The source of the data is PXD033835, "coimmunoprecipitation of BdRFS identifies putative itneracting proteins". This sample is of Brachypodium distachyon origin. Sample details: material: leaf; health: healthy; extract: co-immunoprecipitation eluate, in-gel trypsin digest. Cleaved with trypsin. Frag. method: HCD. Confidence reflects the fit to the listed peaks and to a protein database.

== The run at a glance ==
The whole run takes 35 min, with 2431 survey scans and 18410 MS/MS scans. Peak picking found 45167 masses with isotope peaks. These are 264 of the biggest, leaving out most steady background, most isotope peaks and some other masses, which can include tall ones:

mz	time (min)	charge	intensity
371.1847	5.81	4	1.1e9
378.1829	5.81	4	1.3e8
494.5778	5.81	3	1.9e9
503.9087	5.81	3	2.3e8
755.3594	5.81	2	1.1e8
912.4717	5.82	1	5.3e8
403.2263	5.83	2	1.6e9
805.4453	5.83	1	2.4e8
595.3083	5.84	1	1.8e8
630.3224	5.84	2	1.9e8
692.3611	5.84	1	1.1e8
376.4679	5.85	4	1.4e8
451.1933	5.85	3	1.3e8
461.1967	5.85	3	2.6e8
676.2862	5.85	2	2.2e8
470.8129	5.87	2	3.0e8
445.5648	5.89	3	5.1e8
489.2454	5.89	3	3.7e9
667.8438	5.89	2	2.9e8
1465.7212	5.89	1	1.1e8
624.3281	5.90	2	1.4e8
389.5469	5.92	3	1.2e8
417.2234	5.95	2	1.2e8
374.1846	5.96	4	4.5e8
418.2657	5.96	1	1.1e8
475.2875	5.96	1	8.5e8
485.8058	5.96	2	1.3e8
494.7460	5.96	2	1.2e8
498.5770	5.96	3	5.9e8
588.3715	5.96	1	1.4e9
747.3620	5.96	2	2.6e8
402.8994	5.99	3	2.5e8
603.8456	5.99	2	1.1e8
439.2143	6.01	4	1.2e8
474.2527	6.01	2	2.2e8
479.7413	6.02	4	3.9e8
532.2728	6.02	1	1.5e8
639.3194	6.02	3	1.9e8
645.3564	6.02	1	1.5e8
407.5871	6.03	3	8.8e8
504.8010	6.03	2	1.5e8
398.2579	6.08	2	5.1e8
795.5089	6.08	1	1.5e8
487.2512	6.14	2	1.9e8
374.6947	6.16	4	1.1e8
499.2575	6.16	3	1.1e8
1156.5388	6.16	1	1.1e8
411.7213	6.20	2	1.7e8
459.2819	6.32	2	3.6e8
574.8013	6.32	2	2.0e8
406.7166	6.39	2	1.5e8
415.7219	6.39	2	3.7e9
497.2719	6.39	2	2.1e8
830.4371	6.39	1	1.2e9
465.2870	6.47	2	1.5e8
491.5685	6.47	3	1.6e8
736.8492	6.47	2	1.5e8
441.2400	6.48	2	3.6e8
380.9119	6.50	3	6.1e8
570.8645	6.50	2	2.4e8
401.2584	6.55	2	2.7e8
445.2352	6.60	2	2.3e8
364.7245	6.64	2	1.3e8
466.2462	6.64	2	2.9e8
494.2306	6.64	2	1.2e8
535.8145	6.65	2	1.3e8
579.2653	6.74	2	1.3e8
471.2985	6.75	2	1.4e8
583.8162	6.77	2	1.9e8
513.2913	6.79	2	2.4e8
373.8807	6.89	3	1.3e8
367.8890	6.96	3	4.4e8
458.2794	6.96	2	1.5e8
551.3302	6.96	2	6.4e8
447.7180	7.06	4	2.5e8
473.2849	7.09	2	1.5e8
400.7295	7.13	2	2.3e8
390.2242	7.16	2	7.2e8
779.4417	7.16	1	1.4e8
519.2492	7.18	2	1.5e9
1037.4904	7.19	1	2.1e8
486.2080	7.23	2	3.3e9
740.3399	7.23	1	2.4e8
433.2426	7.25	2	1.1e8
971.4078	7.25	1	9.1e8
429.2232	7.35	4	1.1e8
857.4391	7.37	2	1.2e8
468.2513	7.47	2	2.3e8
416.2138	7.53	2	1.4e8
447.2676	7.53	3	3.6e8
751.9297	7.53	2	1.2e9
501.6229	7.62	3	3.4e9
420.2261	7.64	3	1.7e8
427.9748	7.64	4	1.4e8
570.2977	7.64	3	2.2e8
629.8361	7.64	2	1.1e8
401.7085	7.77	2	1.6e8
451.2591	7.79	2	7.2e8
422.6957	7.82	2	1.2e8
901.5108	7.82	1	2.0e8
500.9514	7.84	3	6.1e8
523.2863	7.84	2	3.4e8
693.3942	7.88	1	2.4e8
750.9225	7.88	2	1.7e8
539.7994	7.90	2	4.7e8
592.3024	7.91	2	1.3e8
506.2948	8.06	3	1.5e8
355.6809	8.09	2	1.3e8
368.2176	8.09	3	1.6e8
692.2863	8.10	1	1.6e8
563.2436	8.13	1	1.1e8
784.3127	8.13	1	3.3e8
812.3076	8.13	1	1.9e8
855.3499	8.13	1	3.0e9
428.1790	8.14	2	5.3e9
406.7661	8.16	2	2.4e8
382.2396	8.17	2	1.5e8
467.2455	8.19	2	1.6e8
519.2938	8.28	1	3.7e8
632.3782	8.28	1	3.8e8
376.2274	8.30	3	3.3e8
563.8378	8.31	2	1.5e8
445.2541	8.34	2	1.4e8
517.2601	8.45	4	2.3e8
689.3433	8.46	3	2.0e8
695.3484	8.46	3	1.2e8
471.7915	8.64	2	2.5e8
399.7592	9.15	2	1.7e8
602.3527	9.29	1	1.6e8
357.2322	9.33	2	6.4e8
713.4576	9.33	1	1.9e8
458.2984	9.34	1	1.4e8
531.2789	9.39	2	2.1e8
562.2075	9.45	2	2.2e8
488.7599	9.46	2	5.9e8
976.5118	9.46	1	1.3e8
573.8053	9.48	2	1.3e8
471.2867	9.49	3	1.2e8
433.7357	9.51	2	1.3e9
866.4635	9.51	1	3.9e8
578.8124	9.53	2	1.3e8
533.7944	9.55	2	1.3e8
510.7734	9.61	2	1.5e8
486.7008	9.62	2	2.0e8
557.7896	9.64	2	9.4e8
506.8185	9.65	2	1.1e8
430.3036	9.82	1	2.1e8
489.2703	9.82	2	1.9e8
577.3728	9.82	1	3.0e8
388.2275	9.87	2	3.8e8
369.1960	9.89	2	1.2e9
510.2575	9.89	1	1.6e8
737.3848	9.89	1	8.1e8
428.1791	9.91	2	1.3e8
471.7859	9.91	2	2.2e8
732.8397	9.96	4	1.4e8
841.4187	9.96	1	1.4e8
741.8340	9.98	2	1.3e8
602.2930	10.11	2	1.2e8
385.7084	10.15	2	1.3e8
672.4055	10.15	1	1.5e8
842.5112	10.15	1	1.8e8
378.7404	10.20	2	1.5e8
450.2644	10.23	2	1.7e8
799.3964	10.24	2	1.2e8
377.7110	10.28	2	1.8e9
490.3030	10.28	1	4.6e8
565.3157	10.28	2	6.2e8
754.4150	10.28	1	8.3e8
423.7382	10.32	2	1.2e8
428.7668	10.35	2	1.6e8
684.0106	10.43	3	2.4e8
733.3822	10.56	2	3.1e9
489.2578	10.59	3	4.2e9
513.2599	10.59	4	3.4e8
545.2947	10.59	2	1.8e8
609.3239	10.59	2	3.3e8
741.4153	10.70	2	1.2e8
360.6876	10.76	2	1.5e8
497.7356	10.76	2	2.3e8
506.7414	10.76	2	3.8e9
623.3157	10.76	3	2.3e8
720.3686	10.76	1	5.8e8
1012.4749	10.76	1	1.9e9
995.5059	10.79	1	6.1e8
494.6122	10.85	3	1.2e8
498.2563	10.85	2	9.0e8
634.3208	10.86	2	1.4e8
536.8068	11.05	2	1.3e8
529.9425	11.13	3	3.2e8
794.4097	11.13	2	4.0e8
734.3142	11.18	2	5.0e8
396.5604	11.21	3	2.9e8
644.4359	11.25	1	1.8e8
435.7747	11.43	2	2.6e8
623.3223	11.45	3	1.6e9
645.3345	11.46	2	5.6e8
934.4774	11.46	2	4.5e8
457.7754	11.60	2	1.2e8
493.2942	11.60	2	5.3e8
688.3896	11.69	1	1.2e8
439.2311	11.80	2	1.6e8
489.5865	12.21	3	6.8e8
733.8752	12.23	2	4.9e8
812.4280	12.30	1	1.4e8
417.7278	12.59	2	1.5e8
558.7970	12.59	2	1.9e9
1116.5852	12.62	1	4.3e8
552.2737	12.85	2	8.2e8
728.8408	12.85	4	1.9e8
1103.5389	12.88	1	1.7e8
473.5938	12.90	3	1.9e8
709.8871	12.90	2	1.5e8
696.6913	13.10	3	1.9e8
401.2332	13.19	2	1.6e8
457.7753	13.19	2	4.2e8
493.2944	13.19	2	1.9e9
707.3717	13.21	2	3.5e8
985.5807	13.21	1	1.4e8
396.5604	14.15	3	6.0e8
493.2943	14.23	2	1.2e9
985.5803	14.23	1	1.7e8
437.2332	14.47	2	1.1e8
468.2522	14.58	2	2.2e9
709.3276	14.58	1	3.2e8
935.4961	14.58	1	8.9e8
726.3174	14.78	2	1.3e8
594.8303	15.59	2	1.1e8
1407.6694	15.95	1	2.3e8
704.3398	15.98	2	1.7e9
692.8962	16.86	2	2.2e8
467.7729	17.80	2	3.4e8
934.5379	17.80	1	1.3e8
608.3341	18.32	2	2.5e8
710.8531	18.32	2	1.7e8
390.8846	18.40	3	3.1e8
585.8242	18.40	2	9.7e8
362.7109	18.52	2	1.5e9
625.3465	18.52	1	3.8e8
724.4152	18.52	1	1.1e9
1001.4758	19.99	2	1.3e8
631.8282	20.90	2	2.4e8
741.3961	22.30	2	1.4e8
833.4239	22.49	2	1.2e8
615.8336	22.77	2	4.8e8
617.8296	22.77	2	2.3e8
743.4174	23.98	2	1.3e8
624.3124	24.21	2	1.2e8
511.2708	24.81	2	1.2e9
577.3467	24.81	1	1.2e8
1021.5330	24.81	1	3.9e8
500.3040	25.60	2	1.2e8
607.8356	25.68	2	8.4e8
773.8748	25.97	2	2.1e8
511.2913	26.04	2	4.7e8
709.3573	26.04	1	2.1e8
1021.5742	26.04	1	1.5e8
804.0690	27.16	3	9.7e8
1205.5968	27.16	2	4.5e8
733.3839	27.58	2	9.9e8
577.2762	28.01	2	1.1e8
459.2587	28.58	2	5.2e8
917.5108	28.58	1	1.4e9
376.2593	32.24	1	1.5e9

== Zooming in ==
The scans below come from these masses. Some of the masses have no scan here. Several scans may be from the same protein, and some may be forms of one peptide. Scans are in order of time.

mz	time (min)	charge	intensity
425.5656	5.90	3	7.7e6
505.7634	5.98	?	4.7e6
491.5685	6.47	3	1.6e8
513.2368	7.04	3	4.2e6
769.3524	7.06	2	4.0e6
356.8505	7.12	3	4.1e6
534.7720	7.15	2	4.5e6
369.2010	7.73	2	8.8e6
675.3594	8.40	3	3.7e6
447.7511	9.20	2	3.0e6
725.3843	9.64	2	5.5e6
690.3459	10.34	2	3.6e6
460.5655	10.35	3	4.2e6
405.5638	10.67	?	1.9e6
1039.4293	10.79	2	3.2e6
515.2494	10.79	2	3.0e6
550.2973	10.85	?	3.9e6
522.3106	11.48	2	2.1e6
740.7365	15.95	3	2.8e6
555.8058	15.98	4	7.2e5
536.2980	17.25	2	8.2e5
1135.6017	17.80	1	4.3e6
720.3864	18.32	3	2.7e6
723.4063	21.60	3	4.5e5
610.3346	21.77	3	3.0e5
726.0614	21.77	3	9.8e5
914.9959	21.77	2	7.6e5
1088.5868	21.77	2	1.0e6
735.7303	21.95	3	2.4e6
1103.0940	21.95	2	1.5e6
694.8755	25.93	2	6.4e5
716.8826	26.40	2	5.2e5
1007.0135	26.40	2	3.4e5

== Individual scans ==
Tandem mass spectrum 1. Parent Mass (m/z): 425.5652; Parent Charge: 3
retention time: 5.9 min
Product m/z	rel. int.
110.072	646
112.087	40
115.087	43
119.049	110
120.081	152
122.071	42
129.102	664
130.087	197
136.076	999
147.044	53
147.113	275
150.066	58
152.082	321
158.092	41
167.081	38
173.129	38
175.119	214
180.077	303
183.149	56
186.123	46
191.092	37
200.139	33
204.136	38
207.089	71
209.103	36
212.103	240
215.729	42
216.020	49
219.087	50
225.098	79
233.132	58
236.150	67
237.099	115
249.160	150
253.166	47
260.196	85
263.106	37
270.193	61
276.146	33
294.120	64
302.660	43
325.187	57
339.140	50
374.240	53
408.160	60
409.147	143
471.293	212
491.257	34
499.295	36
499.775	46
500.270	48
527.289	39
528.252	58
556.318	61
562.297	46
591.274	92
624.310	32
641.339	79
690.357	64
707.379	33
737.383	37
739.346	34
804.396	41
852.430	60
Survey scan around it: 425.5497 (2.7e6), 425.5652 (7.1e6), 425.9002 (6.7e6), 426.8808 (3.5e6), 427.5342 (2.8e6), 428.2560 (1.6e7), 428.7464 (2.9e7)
Sequence: YLREQNPNIK
How sure: 99%
Could also be: none
From: Cysteine synthase (LOC100834135, A0A0Q3HC79)
Fragment assignments: imm(R-17) (112.087); y1-18 (129.102); y1-17 (130.087); imm(Y) (136.076); y1 (147.113); y4^2 (236.150); a2 (249.160); y2 (260.196); int. PNI (325.187); y3 (374.240); y4 (471.293); y8-17^2 (491.257); y8^2 (499.775); int. REQN (528.252); y9^2 (556.318); b4 (562.297); b5 (690.357); b6 (804.396)

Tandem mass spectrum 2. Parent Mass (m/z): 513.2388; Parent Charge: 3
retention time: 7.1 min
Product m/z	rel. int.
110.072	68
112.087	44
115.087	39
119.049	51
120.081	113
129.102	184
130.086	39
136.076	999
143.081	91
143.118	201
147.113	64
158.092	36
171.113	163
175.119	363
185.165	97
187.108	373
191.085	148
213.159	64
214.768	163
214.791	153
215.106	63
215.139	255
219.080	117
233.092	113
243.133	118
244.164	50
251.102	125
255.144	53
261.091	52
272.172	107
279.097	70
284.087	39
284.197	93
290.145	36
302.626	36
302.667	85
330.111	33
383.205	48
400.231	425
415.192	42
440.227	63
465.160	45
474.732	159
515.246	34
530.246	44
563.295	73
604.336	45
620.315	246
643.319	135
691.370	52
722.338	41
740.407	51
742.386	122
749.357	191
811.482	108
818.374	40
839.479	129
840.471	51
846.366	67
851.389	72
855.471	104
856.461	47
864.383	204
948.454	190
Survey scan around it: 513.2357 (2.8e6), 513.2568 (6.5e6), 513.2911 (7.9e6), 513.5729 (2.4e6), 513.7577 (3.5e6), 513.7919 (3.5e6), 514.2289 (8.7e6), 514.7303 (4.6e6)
Sequence: LESMEPC[Carbamidomethyl]SSVKDR
How sure: 99%
Could also be: none
From: Cysteine synthase (LOC100834135, A0A0Q3HC79)
Fragment assignments: imm(R-17) (112.087); y1-17 (158.092); y1 (175.119); a2 (215.139); b2 (243.133); y2 (290.145); y3-18 (400.231); y8^2 (474.732); y9-18^2 (530.246); y5 (604.336); y6 (691.370); y8 (948.454)

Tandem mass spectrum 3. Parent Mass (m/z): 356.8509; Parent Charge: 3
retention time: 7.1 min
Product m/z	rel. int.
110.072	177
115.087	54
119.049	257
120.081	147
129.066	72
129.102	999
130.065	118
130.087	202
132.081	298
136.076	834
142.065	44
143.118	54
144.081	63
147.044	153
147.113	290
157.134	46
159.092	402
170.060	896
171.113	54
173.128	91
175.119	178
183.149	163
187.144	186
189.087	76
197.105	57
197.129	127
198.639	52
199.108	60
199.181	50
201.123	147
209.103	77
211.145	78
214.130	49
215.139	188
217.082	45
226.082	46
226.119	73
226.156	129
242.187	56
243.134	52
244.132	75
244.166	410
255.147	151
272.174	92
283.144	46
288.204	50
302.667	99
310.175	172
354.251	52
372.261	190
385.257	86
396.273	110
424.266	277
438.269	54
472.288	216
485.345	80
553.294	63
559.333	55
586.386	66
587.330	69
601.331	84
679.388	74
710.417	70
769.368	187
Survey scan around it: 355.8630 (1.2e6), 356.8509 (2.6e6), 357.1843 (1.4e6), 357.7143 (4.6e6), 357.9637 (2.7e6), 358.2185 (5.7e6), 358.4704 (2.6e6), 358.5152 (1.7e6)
Sequence: WLSEDKYK
How sure: 99%
Could also be: none
From: peptidylprolyl isomerase (LOC100843542, I1GYS7)
Fragment assignments: y1-18 (129.102); y1-17 (130.087); imm(Y) (136.076); y1 (147.113); imm(W) (159.092); a2 (272.174); y2 (310.175); y3 (438.269); y4 (553.294); y6 (769.368)

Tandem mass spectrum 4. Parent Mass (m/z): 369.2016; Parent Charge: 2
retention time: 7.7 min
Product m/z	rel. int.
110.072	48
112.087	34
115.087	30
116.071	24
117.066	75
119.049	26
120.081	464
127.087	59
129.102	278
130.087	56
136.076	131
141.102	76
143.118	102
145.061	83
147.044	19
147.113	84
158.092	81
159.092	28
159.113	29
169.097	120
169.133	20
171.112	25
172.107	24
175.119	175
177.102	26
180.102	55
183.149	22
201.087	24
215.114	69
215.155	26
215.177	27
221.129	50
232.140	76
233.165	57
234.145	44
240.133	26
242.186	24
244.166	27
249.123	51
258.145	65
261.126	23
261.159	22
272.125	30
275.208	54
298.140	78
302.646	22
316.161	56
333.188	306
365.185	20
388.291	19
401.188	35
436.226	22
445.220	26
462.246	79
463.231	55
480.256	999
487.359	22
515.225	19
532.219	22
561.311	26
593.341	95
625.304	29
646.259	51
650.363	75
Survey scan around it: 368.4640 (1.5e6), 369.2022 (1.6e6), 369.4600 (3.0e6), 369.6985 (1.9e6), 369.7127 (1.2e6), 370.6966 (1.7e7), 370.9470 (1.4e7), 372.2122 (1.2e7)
Sequence: SGIFTGR
How sure: 95%
Could also be: none
From: Oryzain alpha chain (LOC100831807, I1J2L7)
Fragment assignments: imm(R-17) (112.087); a2 (117.066); imm(F) (120.081); int. GI-28 (143.118); b2 (145.061); y1-17 (158.092); int. GI (171.112); y1 (175.119); y2-17 (215.114); int. FT-28 (221.129); y2 (232.140); int. IF-28 (233.165); b3-18 (240.133); int. FT (249.123); b3 (258.145); int. IF (261.159); y3-17 (316.161); y3 (333.188); y4-18 (462.246); y4-17 (463.231); y4 (480.256); y5 (593.341); y6 (650.363)

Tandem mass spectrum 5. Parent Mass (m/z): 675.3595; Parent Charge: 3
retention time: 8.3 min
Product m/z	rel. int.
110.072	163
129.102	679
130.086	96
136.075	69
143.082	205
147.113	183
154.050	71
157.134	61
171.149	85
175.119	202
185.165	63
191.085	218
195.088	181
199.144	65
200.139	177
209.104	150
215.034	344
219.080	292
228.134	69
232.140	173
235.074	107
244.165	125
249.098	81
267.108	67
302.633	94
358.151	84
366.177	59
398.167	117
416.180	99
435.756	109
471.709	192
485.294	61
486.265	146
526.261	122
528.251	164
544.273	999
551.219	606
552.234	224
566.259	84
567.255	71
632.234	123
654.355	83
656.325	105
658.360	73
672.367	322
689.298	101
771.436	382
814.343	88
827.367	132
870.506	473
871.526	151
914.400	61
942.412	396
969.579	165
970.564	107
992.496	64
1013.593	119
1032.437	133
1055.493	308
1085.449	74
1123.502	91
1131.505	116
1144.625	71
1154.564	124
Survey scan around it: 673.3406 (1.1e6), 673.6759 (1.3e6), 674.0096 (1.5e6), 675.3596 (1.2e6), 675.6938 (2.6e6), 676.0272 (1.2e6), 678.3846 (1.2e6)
Sequence: SM[Oxidation]TQHNVGALVVVKPGQDK
How sure: 99%
Could also be: none
From: CBS domain-containing protein (LOC100835895, I1GNK1)
Fragment assignments: imm(H) (110.072); y1-18 (129.102); y1-17 (130.086); y1 (147.113); int. VV-28 (171.149); int. VV (199.144); int. VGA (228.134); b2 (235.074); int. PGQD (398.167); y8^2 (435.756); b9^2 (471.709); y9^2 (485.294); y5-18 (526.261); b10^2 (528.251); y5 (544.273); y6-18 (654.355); y6 (672.367); y7 (771.436); y8 (870.506); b9 (942.412); y9 (969.579); b10 (1055.493); b11 (1154.564)

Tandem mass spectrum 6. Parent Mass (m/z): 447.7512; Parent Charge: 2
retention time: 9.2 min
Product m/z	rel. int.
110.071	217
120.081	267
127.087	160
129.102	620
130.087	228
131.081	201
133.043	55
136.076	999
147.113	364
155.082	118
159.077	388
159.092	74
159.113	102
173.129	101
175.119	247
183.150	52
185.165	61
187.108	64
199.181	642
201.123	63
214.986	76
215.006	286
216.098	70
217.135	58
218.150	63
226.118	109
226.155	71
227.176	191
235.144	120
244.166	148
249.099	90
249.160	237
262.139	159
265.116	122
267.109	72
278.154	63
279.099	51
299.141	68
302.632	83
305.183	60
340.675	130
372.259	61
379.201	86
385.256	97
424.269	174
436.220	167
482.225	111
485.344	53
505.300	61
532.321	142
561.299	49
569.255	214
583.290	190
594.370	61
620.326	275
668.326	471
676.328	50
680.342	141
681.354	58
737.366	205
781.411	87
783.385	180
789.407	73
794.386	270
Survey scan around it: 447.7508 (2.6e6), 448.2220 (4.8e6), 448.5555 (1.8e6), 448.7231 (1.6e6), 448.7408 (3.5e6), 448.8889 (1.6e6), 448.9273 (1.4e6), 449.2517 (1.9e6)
Sequence: IIVSGYDK
How sure: 99%
Could also be: none
From: Large ribosomal subunit protein uL6c (LOC100831674, I1H5D5)
Fragment assignments: y1-18 (129.102); y1-17 (130.087); imm(Y) (136.076); y1 (147.113); a2 (199.181); b2 (227.176); y2 (262.139); y4 (482.225); y5 (569.255); y6 (668.326); y7 (781.411)

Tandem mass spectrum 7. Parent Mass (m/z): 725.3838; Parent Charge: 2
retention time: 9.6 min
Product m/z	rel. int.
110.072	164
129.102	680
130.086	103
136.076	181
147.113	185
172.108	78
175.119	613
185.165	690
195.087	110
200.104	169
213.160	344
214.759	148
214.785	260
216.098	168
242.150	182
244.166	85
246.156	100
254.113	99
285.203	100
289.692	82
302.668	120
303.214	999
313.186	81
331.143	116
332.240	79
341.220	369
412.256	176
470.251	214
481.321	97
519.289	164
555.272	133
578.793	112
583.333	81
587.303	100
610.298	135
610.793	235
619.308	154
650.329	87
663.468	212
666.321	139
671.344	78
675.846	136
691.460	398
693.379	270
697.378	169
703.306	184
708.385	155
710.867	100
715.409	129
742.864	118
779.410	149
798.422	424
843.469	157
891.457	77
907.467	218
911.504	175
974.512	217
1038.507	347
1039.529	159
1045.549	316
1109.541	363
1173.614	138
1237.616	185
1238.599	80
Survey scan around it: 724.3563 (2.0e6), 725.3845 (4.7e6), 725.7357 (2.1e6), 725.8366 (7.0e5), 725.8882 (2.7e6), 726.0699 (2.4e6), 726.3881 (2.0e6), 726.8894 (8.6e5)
Sequence: VLQAMQLM[Oxidation]TDKR
How sure: 99%
Could also be: none
From: CBS domain-containing protein (LOC100835895, I1GNK1)
Fragment assignments: int. QA-28 (172.108); y1 (175.119); a2 (185.165); int. QA (200.104); b2 (213.160); int. LQ (242.150); y2 (303.214); int. LQA (313.186); int. QAM (331.143); b3 (341.220); b4 (412.256); y4 (519.289); y9^2 (555.272); y10-64^2 (587.303); y10-18^2 (610.298); y10-17^2 (610.793); y10^2 (619.308); y5 (666.321); y11^2 (675.846); prec-64^2 (693.379); y6-64 (715.409); y6 (779.410); y7-64 (843.469); y7 (907.467); y8-64 (974.512); y8 (1038.507); y9-64 (1045.549); y9 (1109.541); y10 (1237.616)
Probably mixed in: KRPVPIPGSGM[Oxidation]QLTNISHAR (3+, m/z 725.73): y2 (246.156); b2 (285.203); b4 (481.321); y5 (583.333); b6 (691.460); y6 (697.378); y7 (798.422); y8 (911.504)

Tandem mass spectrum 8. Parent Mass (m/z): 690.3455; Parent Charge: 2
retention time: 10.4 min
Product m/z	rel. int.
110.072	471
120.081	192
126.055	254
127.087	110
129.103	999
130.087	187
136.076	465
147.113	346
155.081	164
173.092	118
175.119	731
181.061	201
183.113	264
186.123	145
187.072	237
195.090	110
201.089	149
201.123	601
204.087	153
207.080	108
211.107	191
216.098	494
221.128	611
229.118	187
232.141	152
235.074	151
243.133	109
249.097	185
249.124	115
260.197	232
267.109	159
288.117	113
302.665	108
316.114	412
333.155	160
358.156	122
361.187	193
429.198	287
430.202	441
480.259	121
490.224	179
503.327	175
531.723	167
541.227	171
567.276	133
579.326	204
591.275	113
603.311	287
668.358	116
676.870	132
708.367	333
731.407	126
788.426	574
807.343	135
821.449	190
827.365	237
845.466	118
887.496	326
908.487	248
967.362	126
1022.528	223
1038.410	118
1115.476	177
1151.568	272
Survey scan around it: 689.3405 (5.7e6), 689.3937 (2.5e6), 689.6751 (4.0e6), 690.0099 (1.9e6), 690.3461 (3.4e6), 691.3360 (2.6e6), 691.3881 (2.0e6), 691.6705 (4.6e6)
Sequence: EVENSIEEFKR
How sure: 99%
Could also be: none
From: peptidylprolyl isomerase (LOC100843542, I1GYS7)
Fragment assignments: imm(F) (120.081); y1 (175.119); a2 (201.123); b2-18 (211.107); b2 (229.118); b3 (358.156); b5-18 (541.227); y9-18^2 (567.276); y4 (579.326); y5 (708.367); y6 (821.449); y7 (908.487); y8 (1022.528); y9 (1151.568)
Probably mixed in: M[Oxidation]SGGDHIHAGTVVGKLEGER (3+, m/z 689.34): b2 (235.074); y4 (490.224); y5 (603.311); y6 (731.407); y7 (788.426); y8 (887.496)

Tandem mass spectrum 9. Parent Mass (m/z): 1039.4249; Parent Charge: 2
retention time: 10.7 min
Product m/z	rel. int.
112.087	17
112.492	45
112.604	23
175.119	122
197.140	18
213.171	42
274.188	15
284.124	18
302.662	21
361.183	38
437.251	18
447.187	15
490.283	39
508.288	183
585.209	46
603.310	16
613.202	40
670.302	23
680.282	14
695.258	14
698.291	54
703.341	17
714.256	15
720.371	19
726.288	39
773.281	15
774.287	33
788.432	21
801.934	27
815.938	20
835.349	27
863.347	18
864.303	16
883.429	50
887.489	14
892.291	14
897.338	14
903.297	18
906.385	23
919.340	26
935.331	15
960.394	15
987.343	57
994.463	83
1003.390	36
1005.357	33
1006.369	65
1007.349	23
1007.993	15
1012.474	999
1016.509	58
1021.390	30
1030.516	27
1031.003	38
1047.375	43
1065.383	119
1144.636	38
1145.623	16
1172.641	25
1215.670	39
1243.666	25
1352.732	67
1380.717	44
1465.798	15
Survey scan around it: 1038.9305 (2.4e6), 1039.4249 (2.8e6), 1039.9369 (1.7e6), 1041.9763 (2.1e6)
Sequence: not identified

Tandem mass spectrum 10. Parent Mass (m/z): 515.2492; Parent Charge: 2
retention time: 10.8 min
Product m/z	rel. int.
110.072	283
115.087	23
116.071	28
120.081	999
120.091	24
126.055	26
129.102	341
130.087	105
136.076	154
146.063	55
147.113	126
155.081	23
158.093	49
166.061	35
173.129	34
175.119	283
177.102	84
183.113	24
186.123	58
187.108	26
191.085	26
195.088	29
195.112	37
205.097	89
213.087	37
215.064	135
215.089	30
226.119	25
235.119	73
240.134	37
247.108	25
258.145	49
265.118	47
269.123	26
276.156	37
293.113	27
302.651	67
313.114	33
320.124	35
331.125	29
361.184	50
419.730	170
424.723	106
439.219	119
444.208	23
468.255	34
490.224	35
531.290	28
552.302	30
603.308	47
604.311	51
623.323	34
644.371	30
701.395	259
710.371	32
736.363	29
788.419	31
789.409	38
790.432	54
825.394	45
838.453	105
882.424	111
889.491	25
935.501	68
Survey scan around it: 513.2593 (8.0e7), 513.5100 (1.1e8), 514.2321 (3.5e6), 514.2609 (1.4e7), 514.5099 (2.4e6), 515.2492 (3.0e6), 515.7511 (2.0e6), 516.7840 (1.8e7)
Sequence: FGDSAIYEK
How sure: 99%
Could also be: none
From: Protein-ribulosamine 3-kinase, chloroplastic (LOC100846855, A0A0Q3HMB5)
Fragment assignments: imm(F) (120.081); y1-18 (129.102); y1-17 (130.087); imm(Y) (136.076); y1 (147.113); a2 (177.102); b2 (205.097); y2-18 (258.145); y2 (276.156); b3 (320.124); int. GDSA (331.125); y3 (439.219); y4 (552.302); y6 (710.371); y7 (825.394); y8 (882.424)

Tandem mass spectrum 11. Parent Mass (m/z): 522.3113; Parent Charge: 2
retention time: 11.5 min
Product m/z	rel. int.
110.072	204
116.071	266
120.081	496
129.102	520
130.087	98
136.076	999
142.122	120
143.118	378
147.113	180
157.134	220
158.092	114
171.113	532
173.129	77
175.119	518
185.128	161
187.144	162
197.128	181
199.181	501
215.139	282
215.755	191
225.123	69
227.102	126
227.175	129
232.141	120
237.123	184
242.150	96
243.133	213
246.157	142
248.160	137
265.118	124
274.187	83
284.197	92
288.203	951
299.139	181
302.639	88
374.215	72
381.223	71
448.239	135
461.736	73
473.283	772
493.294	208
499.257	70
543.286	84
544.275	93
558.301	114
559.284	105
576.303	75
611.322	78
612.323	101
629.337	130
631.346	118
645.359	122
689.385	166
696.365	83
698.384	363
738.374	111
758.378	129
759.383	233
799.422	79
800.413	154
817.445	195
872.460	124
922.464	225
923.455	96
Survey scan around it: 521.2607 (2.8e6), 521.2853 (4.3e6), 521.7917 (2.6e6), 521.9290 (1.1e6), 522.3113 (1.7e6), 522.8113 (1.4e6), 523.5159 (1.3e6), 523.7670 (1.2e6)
Sequence: LLQLQAETK
How sure: 90%
Could also be: none
From: peptidylprolyl isomerase (LOC100843542, I1GYS7)
Fragment assignments: y1-18 (129.102); y1-17 (130.087); y1 (147.113); a2 (199.181); b2 (227.175); y2 (248.160); y4 (448.239); y5 (576.303); y6 (689.385); y7-18 (799.422); y7-17 (800.413); y7 (817.445)

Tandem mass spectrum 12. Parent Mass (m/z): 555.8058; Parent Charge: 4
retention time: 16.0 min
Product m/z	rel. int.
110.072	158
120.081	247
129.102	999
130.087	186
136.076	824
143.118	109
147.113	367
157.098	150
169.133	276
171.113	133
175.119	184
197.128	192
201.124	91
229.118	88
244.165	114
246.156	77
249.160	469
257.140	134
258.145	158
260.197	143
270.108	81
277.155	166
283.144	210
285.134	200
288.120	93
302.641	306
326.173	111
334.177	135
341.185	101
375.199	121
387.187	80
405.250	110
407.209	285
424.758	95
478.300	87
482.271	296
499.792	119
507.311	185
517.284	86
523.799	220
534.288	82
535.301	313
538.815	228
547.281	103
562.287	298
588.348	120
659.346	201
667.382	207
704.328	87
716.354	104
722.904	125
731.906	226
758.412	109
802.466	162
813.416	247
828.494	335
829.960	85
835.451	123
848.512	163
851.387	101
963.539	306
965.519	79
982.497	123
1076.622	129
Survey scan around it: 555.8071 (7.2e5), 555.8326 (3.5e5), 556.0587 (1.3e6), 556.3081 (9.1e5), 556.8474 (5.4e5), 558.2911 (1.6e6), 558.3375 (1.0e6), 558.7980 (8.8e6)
Sequence: LYGVEPVESAVLN[Deamidated]GKKPGPHK
How sure: 99%
Could also be: none
From: Cysteine synthase (LOC100834135, A0A0Q3HC79)
Fragment assignments: imm(H) (110.072); y1-18 (129.102); y1-17 (130.087); imm(Y) (136.076); int. AV-28 (143.118); y1 (147.113); int. GV (157.098); int. PV-28 (169.133); int. AV (171.113); int. PV (197.128); int. VE-28 (201.124); int. VE (229.118); a2 (249.160); int. SAV (258.145); int. ESA-18 (270.108); b2 (277.155); int. ESA (288.120); int. VEP (326.173); b3 (334.177); int. VESA (387.187); y8^2 (424.758); y9^2 (482.271); y5 (535.301); y10^2 (538.815); b5 (562.287); y11^2 (588.348); b6 (659.346); y13^2 (667.382); y14-18^2 (722.904); y14^2 (731.906); b7 (758.412); y16^2 (829.960); y8 (848.512); y9 (963.539); y10 (1076.622)

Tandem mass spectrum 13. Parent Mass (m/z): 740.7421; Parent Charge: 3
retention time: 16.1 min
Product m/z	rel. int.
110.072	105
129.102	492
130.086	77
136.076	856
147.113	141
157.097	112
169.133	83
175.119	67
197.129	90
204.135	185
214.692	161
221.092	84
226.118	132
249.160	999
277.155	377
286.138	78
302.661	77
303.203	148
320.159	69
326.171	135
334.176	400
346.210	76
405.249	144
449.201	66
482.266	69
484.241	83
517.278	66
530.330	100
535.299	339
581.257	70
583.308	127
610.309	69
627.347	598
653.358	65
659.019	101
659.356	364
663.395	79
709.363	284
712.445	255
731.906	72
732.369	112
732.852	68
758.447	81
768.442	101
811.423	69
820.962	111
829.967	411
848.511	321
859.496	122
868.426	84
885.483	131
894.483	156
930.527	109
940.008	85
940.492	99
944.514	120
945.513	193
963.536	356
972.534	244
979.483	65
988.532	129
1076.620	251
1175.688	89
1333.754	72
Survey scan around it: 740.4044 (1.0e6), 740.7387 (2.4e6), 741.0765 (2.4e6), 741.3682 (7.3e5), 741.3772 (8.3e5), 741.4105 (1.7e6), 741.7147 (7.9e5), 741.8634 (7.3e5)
Same neutral mass as scan 12, at another charge and at about the same time. Shared peaks include scan 12's b3, y1, y5, y8, y9, y10, y14^2 and y16^2.
Sequence: LYGVEPVESAVLN[Deamidated]GKKPGPHK
How sure: 99%
Could also be: none
From: Cysteine synthase (LOC100834135, A0A0Q3HC79)
Fragment assignments: imm(H) (110.072); y1-18 (129.102); y1-17 (130.086); imm(Y) (136.076); y1 (147.113); int. GV (157.097); int. PV-28 (169.133); int. PV (197.129); int. YG (221.092); a2 (249.160); b2 (277.155); int. GVE (286.138); int. YGV (320.159); int. VEP (326.171); b3 (334.176); int. YGVE (449.201); int. PVESA (484.241); y5 (535.299); int. PVESAV (583.308); y6 (663.395); y14^2 (731.906); y16-18^2 (820.962); y16^2 (829.967); y8 (848.511); y17-18^2 (885.483); y17^2 (894.483); y9 (963.536); y19^2 (972.534); y10 (1076.620); y11 (1175.688); y13 (1333.754)

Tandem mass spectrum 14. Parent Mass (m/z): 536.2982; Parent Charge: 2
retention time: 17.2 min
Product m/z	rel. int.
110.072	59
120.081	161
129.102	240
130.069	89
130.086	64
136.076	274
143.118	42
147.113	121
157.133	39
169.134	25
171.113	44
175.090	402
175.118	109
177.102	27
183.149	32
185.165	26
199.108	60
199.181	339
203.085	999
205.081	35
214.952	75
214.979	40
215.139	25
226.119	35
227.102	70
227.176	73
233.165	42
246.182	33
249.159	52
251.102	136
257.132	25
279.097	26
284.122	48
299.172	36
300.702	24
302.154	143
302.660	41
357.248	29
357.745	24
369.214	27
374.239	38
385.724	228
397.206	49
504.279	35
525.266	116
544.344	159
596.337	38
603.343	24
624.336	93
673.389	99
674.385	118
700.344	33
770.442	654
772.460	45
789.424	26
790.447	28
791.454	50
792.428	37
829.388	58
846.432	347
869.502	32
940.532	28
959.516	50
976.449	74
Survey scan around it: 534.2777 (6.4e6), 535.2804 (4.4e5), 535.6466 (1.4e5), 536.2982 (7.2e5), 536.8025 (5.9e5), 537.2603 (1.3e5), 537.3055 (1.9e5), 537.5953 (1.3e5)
Sequence: MAVPEGLQVK
How sure: 99%
Could also be: none
From: Large ribosomal subunit protein uL6c (LOC100831674, I1H5D5)
Fragment assignments: y1-18 (129.102); y1-17 (130.086); int. AV-28 (143.118); y1 (147.113); int. AV (171.113); a2 (175.090); int. PE-28 (199.108); b2 (203.085); int. PE (227.102); y2 (246.182); int. PEG (284.122); int. GLQ (299.172); b3 (302.154); y3 (374.239); y7^2 (385.724); int. AVPE (397.206); int. PEGLQ (525.266); y5 (544.344); int. PEGLQV (624.336); y6 (673.389); y7 (770.442); y8 (869.502)

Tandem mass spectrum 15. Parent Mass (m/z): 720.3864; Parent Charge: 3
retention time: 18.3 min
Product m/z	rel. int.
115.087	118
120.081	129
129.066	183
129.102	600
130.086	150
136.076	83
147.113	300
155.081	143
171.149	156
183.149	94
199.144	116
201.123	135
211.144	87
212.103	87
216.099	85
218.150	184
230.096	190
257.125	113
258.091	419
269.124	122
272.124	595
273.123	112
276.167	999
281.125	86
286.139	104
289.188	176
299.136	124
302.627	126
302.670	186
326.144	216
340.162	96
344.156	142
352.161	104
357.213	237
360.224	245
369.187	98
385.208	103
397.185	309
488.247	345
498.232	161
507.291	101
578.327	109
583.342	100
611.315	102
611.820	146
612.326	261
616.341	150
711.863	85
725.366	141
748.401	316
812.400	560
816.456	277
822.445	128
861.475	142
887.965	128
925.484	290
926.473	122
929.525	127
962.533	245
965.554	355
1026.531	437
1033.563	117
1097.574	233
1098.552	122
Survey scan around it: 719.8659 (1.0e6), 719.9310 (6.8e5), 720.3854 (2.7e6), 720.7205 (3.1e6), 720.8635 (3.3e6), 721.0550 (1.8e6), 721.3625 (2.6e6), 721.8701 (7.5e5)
Sequence: VGDIMTEENKLITVKPDTR
How sure: 90%
Could also be: none
From: CBS domain-containing protein (LOC100835895, I1GNK1)
Fragment assignments: a2 (129.102); b3 (272.124); y2 (276.167); int. GDI (286.139); a4 (357.213); b4 (385.208); y4 (488.247); y5 (616.341); y7 (816.456); y14^2 (822.445); y15^2 (887.965)

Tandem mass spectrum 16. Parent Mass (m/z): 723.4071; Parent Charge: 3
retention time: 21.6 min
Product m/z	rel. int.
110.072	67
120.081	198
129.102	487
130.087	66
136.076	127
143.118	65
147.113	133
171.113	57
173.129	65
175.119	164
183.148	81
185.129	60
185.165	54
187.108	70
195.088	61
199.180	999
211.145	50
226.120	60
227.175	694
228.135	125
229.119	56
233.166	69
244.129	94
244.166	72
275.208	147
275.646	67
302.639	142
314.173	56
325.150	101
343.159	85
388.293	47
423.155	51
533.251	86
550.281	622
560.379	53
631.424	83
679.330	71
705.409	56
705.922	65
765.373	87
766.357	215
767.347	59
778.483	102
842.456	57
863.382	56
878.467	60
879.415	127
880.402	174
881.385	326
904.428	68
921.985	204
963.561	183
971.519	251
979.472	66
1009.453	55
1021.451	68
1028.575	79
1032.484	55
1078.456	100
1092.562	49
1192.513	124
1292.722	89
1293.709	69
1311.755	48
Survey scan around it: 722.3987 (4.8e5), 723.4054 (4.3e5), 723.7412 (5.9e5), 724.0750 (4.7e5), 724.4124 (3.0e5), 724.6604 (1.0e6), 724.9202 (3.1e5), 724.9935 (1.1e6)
Sequence: IIVSGYDKSEIGQFAATIKK
How sure: 99%
Could also be: none
From: Large ribosomal subunit protein uL6c (LOC100831674, I1H5D5)
Fragment assignments: imm(F) (120.081); y1-18 (129.102); y1-17 (130.087); imm(Y) (136.076); int. IG-28 (143.118); y1 (147.113); int. IG (171.113); int. VS (187.108); a2 (199.180); b2 (227.175); int. DK (244.129); y2 (275.208); y3 (388.293); int. SGYD (423.155); y5 (560.379); y7 (778.483); y16^2 (878.467); y17^2 (921.985); y9 (963.561); y18^2 (971.519); b10 (1092.562); y12 (1292.722)

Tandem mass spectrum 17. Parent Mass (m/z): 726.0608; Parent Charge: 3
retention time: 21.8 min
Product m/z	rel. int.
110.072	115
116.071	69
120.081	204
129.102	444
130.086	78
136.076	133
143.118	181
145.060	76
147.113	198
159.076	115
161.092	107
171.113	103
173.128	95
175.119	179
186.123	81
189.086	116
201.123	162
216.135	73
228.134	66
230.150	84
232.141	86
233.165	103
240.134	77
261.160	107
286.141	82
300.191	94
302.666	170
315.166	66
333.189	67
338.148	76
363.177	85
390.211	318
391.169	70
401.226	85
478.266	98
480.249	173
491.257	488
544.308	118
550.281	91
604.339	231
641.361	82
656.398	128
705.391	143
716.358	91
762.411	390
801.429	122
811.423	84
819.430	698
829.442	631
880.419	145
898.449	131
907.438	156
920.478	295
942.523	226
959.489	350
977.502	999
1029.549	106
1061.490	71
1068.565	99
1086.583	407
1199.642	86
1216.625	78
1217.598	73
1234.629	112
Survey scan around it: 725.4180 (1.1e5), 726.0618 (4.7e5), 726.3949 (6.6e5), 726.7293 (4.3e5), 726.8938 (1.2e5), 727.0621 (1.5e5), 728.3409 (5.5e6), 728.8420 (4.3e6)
Sequence: STGGKIDGLISGIGTGGTITGTGR
How sure: 99%
Could also be: none
From: Cysteine synthase (LOC100834135, A0A0Q3HC79)
Fragment assignments: int. GL-28 (143.118); int. SG (145.060); int. TG (159.076); a2 (161.092); int. GL (171.113); int. IS-28 (173.128); y1 (175.119); int. GK (186.123); b2 (189.086); int. IS (201.123); int. GIG (228.134); y2 (232.141); int. IDG (286.141); int. SGIG (315.166); y3 (333.189); y4 (390.211); y11-18^2 (480.249); y5 (491.257); b6 (544.308); y6 (604.339); y7 (705.391); b8 (716.358); y8 (762.411); y9-18 (801.429); b9-18 (811.423); y9 (819.430); b9 (829.442); y10 (920.478); b10 (942.523); y11-18 (959.489); y11 (977.502); b11 (1029.549); b12-18 (1068.565); b12 (1086.583); y14-18 (1216.625); y14-17 (1217.598); y14 (1234.629)

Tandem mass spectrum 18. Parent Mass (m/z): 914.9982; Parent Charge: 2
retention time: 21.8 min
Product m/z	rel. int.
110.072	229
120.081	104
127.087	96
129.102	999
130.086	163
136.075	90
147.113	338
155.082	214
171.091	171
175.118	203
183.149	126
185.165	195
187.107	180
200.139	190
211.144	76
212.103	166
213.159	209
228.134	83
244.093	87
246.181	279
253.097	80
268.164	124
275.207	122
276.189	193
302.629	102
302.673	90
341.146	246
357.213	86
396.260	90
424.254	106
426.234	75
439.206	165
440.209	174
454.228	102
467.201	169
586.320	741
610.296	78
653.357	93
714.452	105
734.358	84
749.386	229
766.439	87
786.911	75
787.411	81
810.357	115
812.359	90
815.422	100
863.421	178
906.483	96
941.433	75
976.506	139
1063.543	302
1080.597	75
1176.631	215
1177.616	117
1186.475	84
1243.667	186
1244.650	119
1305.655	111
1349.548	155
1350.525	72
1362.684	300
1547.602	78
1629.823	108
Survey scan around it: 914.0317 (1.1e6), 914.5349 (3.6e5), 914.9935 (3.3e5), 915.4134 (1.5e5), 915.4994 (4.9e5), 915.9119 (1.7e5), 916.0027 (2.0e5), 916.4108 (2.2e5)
Sequence: AKGPLGELSLNYPNEVK
How sure: 99%
Could also be: none
From: Large ribosomal subunit protein uL6c (LOC100831674, I1H5D5)
Fragment assignments: int. GP-28 (127.087); y1-18 (129.102); y1-17 (130.086); imm(Y) (136.075); y1 (147.113); int. GP (155.082); int. PL-28 (183.149); b2 (200.139); int. PL (211.144); int. PN (212.103); int. LN (228.134); int. NE (244.093); y2 (246.181); int. GPL (268.164); int. PNE (341.146); y3-18 (357.213); int. KGPL (396.260); int. PNEV (440.209); y5 (586.320); b7 (653.357); y6 (749.386); b8 (766.439); y14^2 (786.911); y14^2+i (787.411); y15^2 (815.422); y7 (863.421); prec-17^2 (906.483); y8 (976.506); y9 (1063.543); b11 (1080.597); y10 (1176.631); b12 (1243.667); y11 (1305.655); y12 (1362.684); y15 (1629.823)

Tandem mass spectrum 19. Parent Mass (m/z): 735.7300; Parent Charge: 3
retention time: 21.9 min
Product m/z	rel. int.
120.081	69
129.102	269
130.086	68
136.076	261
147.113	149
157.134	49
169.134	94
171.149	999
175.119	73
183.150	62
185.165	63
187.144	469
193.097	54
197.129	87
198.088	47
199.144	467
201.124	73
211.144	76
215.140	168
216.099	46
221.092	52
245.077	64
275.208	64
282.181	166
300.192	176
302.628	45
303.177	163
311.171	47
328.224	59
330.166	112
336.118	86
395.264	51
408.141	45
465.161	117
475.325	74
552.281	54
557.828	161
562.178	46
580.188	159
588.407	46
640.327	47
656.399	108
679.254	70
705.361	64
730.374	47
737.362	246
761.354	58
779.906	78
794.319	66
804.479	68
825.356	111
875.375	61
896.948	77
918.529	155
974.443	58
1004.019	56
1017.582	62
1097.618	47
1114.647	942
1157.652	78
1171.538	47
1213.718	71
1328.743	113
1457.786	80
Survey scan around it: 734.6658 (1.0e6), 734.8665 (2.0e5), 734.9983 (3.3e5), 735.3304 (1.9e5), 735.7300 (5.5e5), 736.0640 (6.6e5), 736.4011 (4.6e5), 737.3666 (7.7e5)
Sequence: VVTIDGYEDVPVNSELSLKK
How sure: 99%
Could also be: none
From: Oryzain alpha chain (LOC100831807, I1J2L7)
Fragment assignments: y1-18 (129.102); y1-17 (130.086); imm(Y) (136.076); y1 (147.113); int. VP-28 (169.134); a2 (171.149); int. TI-28 (187.144); int. GY-28 (193.097); int. VP (197.129); b2 (199.144); int. VT (201.124); int. TI (215.140); int. GY (221.092); int. ED (245.077); y2 (275.208); b3-18 (282.181); b3 (300.192); int. PVN (311.171); int. TID (330.166); int. DGY (336.118); b4-18 (395.264); int. YED (408.141); int. DGYE (465.161); y4 (475.325); y10^2 (557.828); y5 (588.407); int. PVNSEL (640.327); b7-18 (730.374); y7 (804.479); y16^2 (896.948); y8 (918.529); b9-18 (974.443); y18^2 (1004.019); y9 (1017.582); y10-17 (1097.618); y10 (1114.647); y11 (1213.718); y12 (1328.743); y13 (1457.786)

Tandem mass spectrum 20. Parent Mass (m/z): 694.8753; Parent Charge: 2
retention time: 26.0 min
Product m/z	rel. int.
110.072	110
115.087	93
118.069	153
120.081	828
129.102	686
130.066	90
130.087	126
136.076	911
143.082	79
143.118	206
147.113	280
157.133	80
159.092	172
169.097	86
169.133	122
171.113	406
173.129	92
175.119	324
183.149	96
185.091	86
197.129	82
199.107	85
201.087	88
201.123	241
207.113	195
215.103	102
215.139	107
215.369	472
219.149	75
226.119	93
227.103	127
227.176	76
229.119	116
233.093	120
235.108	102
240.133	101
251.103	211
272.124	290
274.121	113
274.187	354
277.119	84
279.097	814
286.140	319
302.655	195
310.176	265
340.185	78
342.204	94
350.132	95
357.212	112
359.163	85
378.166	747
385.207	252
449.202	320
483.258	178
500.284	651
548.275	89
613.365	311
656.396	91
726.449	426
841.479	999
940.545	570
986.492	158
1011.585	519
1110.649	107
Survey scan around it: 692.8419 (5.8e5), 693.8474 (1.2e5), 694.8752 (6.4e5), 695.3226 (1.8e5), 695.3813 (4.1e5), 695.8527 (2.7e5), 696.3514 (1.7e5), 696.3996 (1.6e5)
Sequence: YDVAVDIIPEVR
How sure: 99%
Could also be: none
From: peptidylprolyl isomerase (LOC100843542, I1GYS7)
Fragment assignments: imm(Y) (136.076); int. VA-28 (143.118); int. VA (171.113); y1 (175.119); int. PE-28 (199.107); int. DI-28 (201.123); int. DV (215.103); int. PE (227.103); int. II (227.176); int. DI (229.119); a2 (251.103); y2 (274.187); b2 (279.097); int. DVA (286.140); int. IPE (340.185); int. DII (342.204); b3 (378.166); int. DVAV (385.207); b4 (449.202); y4-17 (483.258); y4 (500.284); b5 (548.275); y5 (613.365); y6 (726.449); y7 (841.479); y8 (940.545); y9 (1011.585); y10 (1110.649)

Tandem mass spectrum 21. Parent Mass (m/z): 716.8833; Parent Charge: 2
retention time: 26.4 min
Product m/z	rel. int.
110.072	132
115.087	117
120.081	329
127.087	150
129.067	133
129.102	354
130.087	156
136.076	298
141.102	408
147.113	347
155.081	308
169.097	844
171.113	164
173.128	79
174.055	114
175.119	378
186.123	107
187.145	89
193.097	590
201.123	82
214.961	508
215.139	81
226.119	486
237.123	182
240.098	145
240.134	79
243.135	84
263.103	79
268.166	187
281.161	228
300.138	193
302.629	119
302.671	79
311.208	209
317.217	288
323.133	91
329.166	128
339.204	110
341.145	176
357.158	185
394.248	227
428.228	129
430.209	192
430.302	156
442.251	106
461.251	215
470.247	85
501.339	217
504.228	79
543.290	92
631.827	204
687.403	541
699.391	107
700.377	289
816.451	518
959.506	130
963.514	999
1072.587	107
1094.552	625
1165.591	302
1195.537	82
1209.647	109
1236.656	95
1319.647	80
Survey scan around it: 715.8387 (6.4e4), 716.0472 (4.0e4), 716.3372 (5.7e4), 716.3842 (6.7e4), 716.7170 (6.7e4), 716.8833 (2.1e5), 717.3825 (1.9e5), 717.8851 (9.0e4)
Sequence: IGPAMFEGEALGLK
How sure: 99%
Could also be: none
From: Protein-ribulosamine 3-kinase, chloroplastic (LOC100846855, A0A0Q3HMB5)
Fragment assignments: imm(F) (120.081); y1-18 (129.102); y1-17 (130.087); y1 (147.113); b2 (171.113); int. GPA (226.119); b3 (268.166); int. PAM (300.138); a4 (311.208); y3 (317.217); b4 (339.204); int. GPAM (357.158); y4 (430.302); a5 (442.251); b5 (470.247); y5 (501.339); y12^2 (631.827); y7 (687.403); y8 (816.451); y9 (963.514); y10 (1094.552); y11 (1165.591)

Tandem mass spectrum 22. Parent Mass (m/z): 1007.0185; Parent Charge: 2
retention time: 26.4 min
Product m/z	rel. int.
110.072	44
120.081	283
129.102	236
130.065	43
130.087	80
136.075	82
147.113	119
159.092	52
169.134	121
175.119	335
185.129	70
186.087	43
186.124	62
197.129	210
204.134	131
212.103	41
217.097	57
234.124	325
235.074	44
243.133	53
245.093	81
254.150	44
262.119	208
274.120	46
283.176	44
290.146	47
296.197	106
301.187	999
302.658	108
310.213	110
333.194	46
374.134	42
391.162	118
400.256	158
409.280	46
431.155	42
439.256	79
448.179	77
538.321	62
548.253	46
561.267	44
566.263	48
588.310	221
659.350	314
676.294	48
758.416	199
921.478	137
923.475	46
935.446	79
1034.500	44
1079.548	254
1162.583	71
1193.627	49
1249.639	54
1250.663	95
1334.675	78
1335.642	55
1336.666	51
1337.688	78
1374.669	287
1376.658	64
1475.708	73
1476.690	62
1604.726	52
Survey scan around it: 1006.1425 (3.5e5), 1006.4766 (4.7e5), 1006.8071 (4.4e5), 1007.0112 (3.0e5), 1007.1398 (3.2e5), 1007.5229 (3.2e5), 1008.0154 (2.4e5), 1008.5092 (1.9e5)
Sequence: IAFSM[Oxidation]ITDAENSGFIVPGK
How sure: 90%
Could also be: none
From: Cysteine synthase (LOC100834135, A0A0Q3HC79)
Fragment assignments: imm(F) (120.081); y1-18 (129.102); y1-17 (130.087); y1 (147.113); b2 (185.129); y2-18 (186.124); y2 (204.134); int. VPG (254.150); y3-18 (283.176); y3 (301.187); int. IVP (310.213); y4 (400.256); b5-18 (548.253); b5 (566.263)

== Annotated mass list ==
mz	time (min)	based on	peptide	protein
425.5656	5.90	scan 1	YLREQNPNIK	Cysteine synthase (A0A0Q3HC79)
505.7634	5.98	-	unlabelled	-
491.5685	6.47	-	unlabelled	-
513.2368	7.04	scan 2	LESMEPC[Carbamidomethyl]SSVKDR	Cysteine synthase (A0A0Q3HC79)
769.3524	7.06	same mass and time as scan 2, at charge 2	LESMEPC[Carbamidomethyl]SSVKDR	Cysteine synthase (A0A0Q3HC79)
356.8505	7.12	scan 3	WLSEDKYK	peptidylprolyl isomerase (I1GYS7)
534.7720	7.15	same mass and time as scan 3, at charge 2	WLSEDKYK	peptidylprolyl isomerase (I1GYS7)
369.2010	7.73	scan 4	SGIFTGR	Oryzain alpha chain (I1J2L7)
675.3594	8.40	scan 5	SM[Oxidation]TQHNVGALVVVKPGQDK	CBS domain-containing protein (I1GNK1)
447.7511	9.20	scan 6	IIVSGYDK	Large ribosomal subunit protein uL6c (I1H5D5)
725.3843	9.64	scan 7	VLQAMQLM[Oxidation]TDKR	CBS domain-containing protein (I1GNK1)
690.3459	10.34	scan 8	EVENSIEEFKR	peptidylprolyl isomerase (I1GYS7)
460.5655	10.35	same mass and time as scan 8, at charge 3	EVENSIEEFKR	peptidylprolyl isomerase (I1GYS7)
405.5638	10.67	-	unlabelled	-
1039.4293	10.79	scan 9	unlabelled	-
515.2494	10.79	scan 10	FGDSAIYEK	Protein-ribulosamine 3-kinase, chloroplastic (A0A0Q3HMB5)
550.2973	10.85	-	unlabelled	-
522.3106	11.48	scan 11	LLQLQAETK	peptidylprolyl isomerase (I1GYS7)
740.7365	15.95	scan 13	LYGVEPVESAVLN[Deamidated]GKKPGPHK	Cysteine synthase (A0A0Q3HC79)
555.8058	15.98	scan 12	LYGVEPVESAVLN[Deamidated]GKKPGPHK	Cysteine synthase (A0A0Q3HC79)
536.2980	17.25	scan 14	MAVPEGLQVK	Large ribosomal subunit protein uL6c (I1H5D5)
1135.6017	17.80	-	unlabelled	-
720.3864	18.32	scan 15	VGDIMTEENKLITVKPDTR	CBS domain-containing protein (I1GNK1)
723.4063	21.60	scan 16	IIVSGYDKSEIGQFAATIKK	Large ribosomal subunit protein uL6c (I1H5D5)
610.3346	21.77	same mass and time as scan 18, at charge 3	AKGPLGELSLNYPNEVK	Large ribosomal subunit protein uL6c (I1H5D5)
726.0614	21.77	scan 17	STGGKIDGLISGIGTGGTITGTGR	Cysteine synthase (A0A0Q3HC79)
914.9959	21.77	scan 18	AKGPLGELSLNYPNEVK	Large ribosomal subunit protein uL6c (I1H5D5)
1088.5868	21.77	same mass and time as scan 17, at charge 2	STGGKIDGLISGIGTGGTITGTGR	Cysteine synthase (A0A0Q3HC79)
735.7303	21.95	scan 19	VVTIDGYEDVPVNSELSLKK	Oryzain alpha chain (I1J2L7)
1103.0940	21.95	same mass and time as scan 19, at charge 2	VVTIDGYEDVPVNSELSLKK	Oryzain alpha chain (I1J2L7)
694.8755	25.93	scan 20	YDVAVDIIPEVR	peptidylprolyl isomerase (I1GYS7)
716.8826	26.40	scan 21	IGPAMFEGEALGLK	Protein-ribulosamine 3-kinase, chloroplastic (A0A0Q3HMB5)
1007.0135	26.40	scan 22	IAFSM[Oxidation]ITDAENSGFIVPGK	Cysteine synthase (A0A0Q3HC79)

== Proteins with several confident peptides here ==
- Scans 1, 2, 12, 13, 17 and 22: 5 peptides of Cysteine synthase (LOC100834135, A0A0Q3HC79). These scans cover residues 158-189 and 290-344 of its 443 residues.
- Scans 3, 8, 11 and 20: 4 peptides of peptidylprolyl isomerase (LOC100843542, I1GYS7). These scans cover residues 187-206, 414-422 and 477-487 of its 525 residues.
- Scans 4 and 19: 2 peptides of Oryzain alpha chain (LOC100831807, I1J2L7). These scans cover residues 236-255 and 278-284 of its 456 residues.
- Scans 5, 7 and 15: 3 peptides of CBS domain-containing protein (LOC100835895, I1GNK1). These scans cover residues 86-104 and 131-161 of its 205 residues.
- Scans 6, 14, 16 and 18: 4 peptides of Large ribosomal subunit protein uL6c (LOC100831674, I1H5D5). These scans cover residues 71-87, 161-170 and 177-196 of its 226 residues.
- Scans 10 and 21: 2 peptides of Protein-ribulosamine 3-kinase, chloroplastic (LOC100846855, A0A0Q3HMB5). These scans cover residues 100-113 and 227-235 of its 356 residues.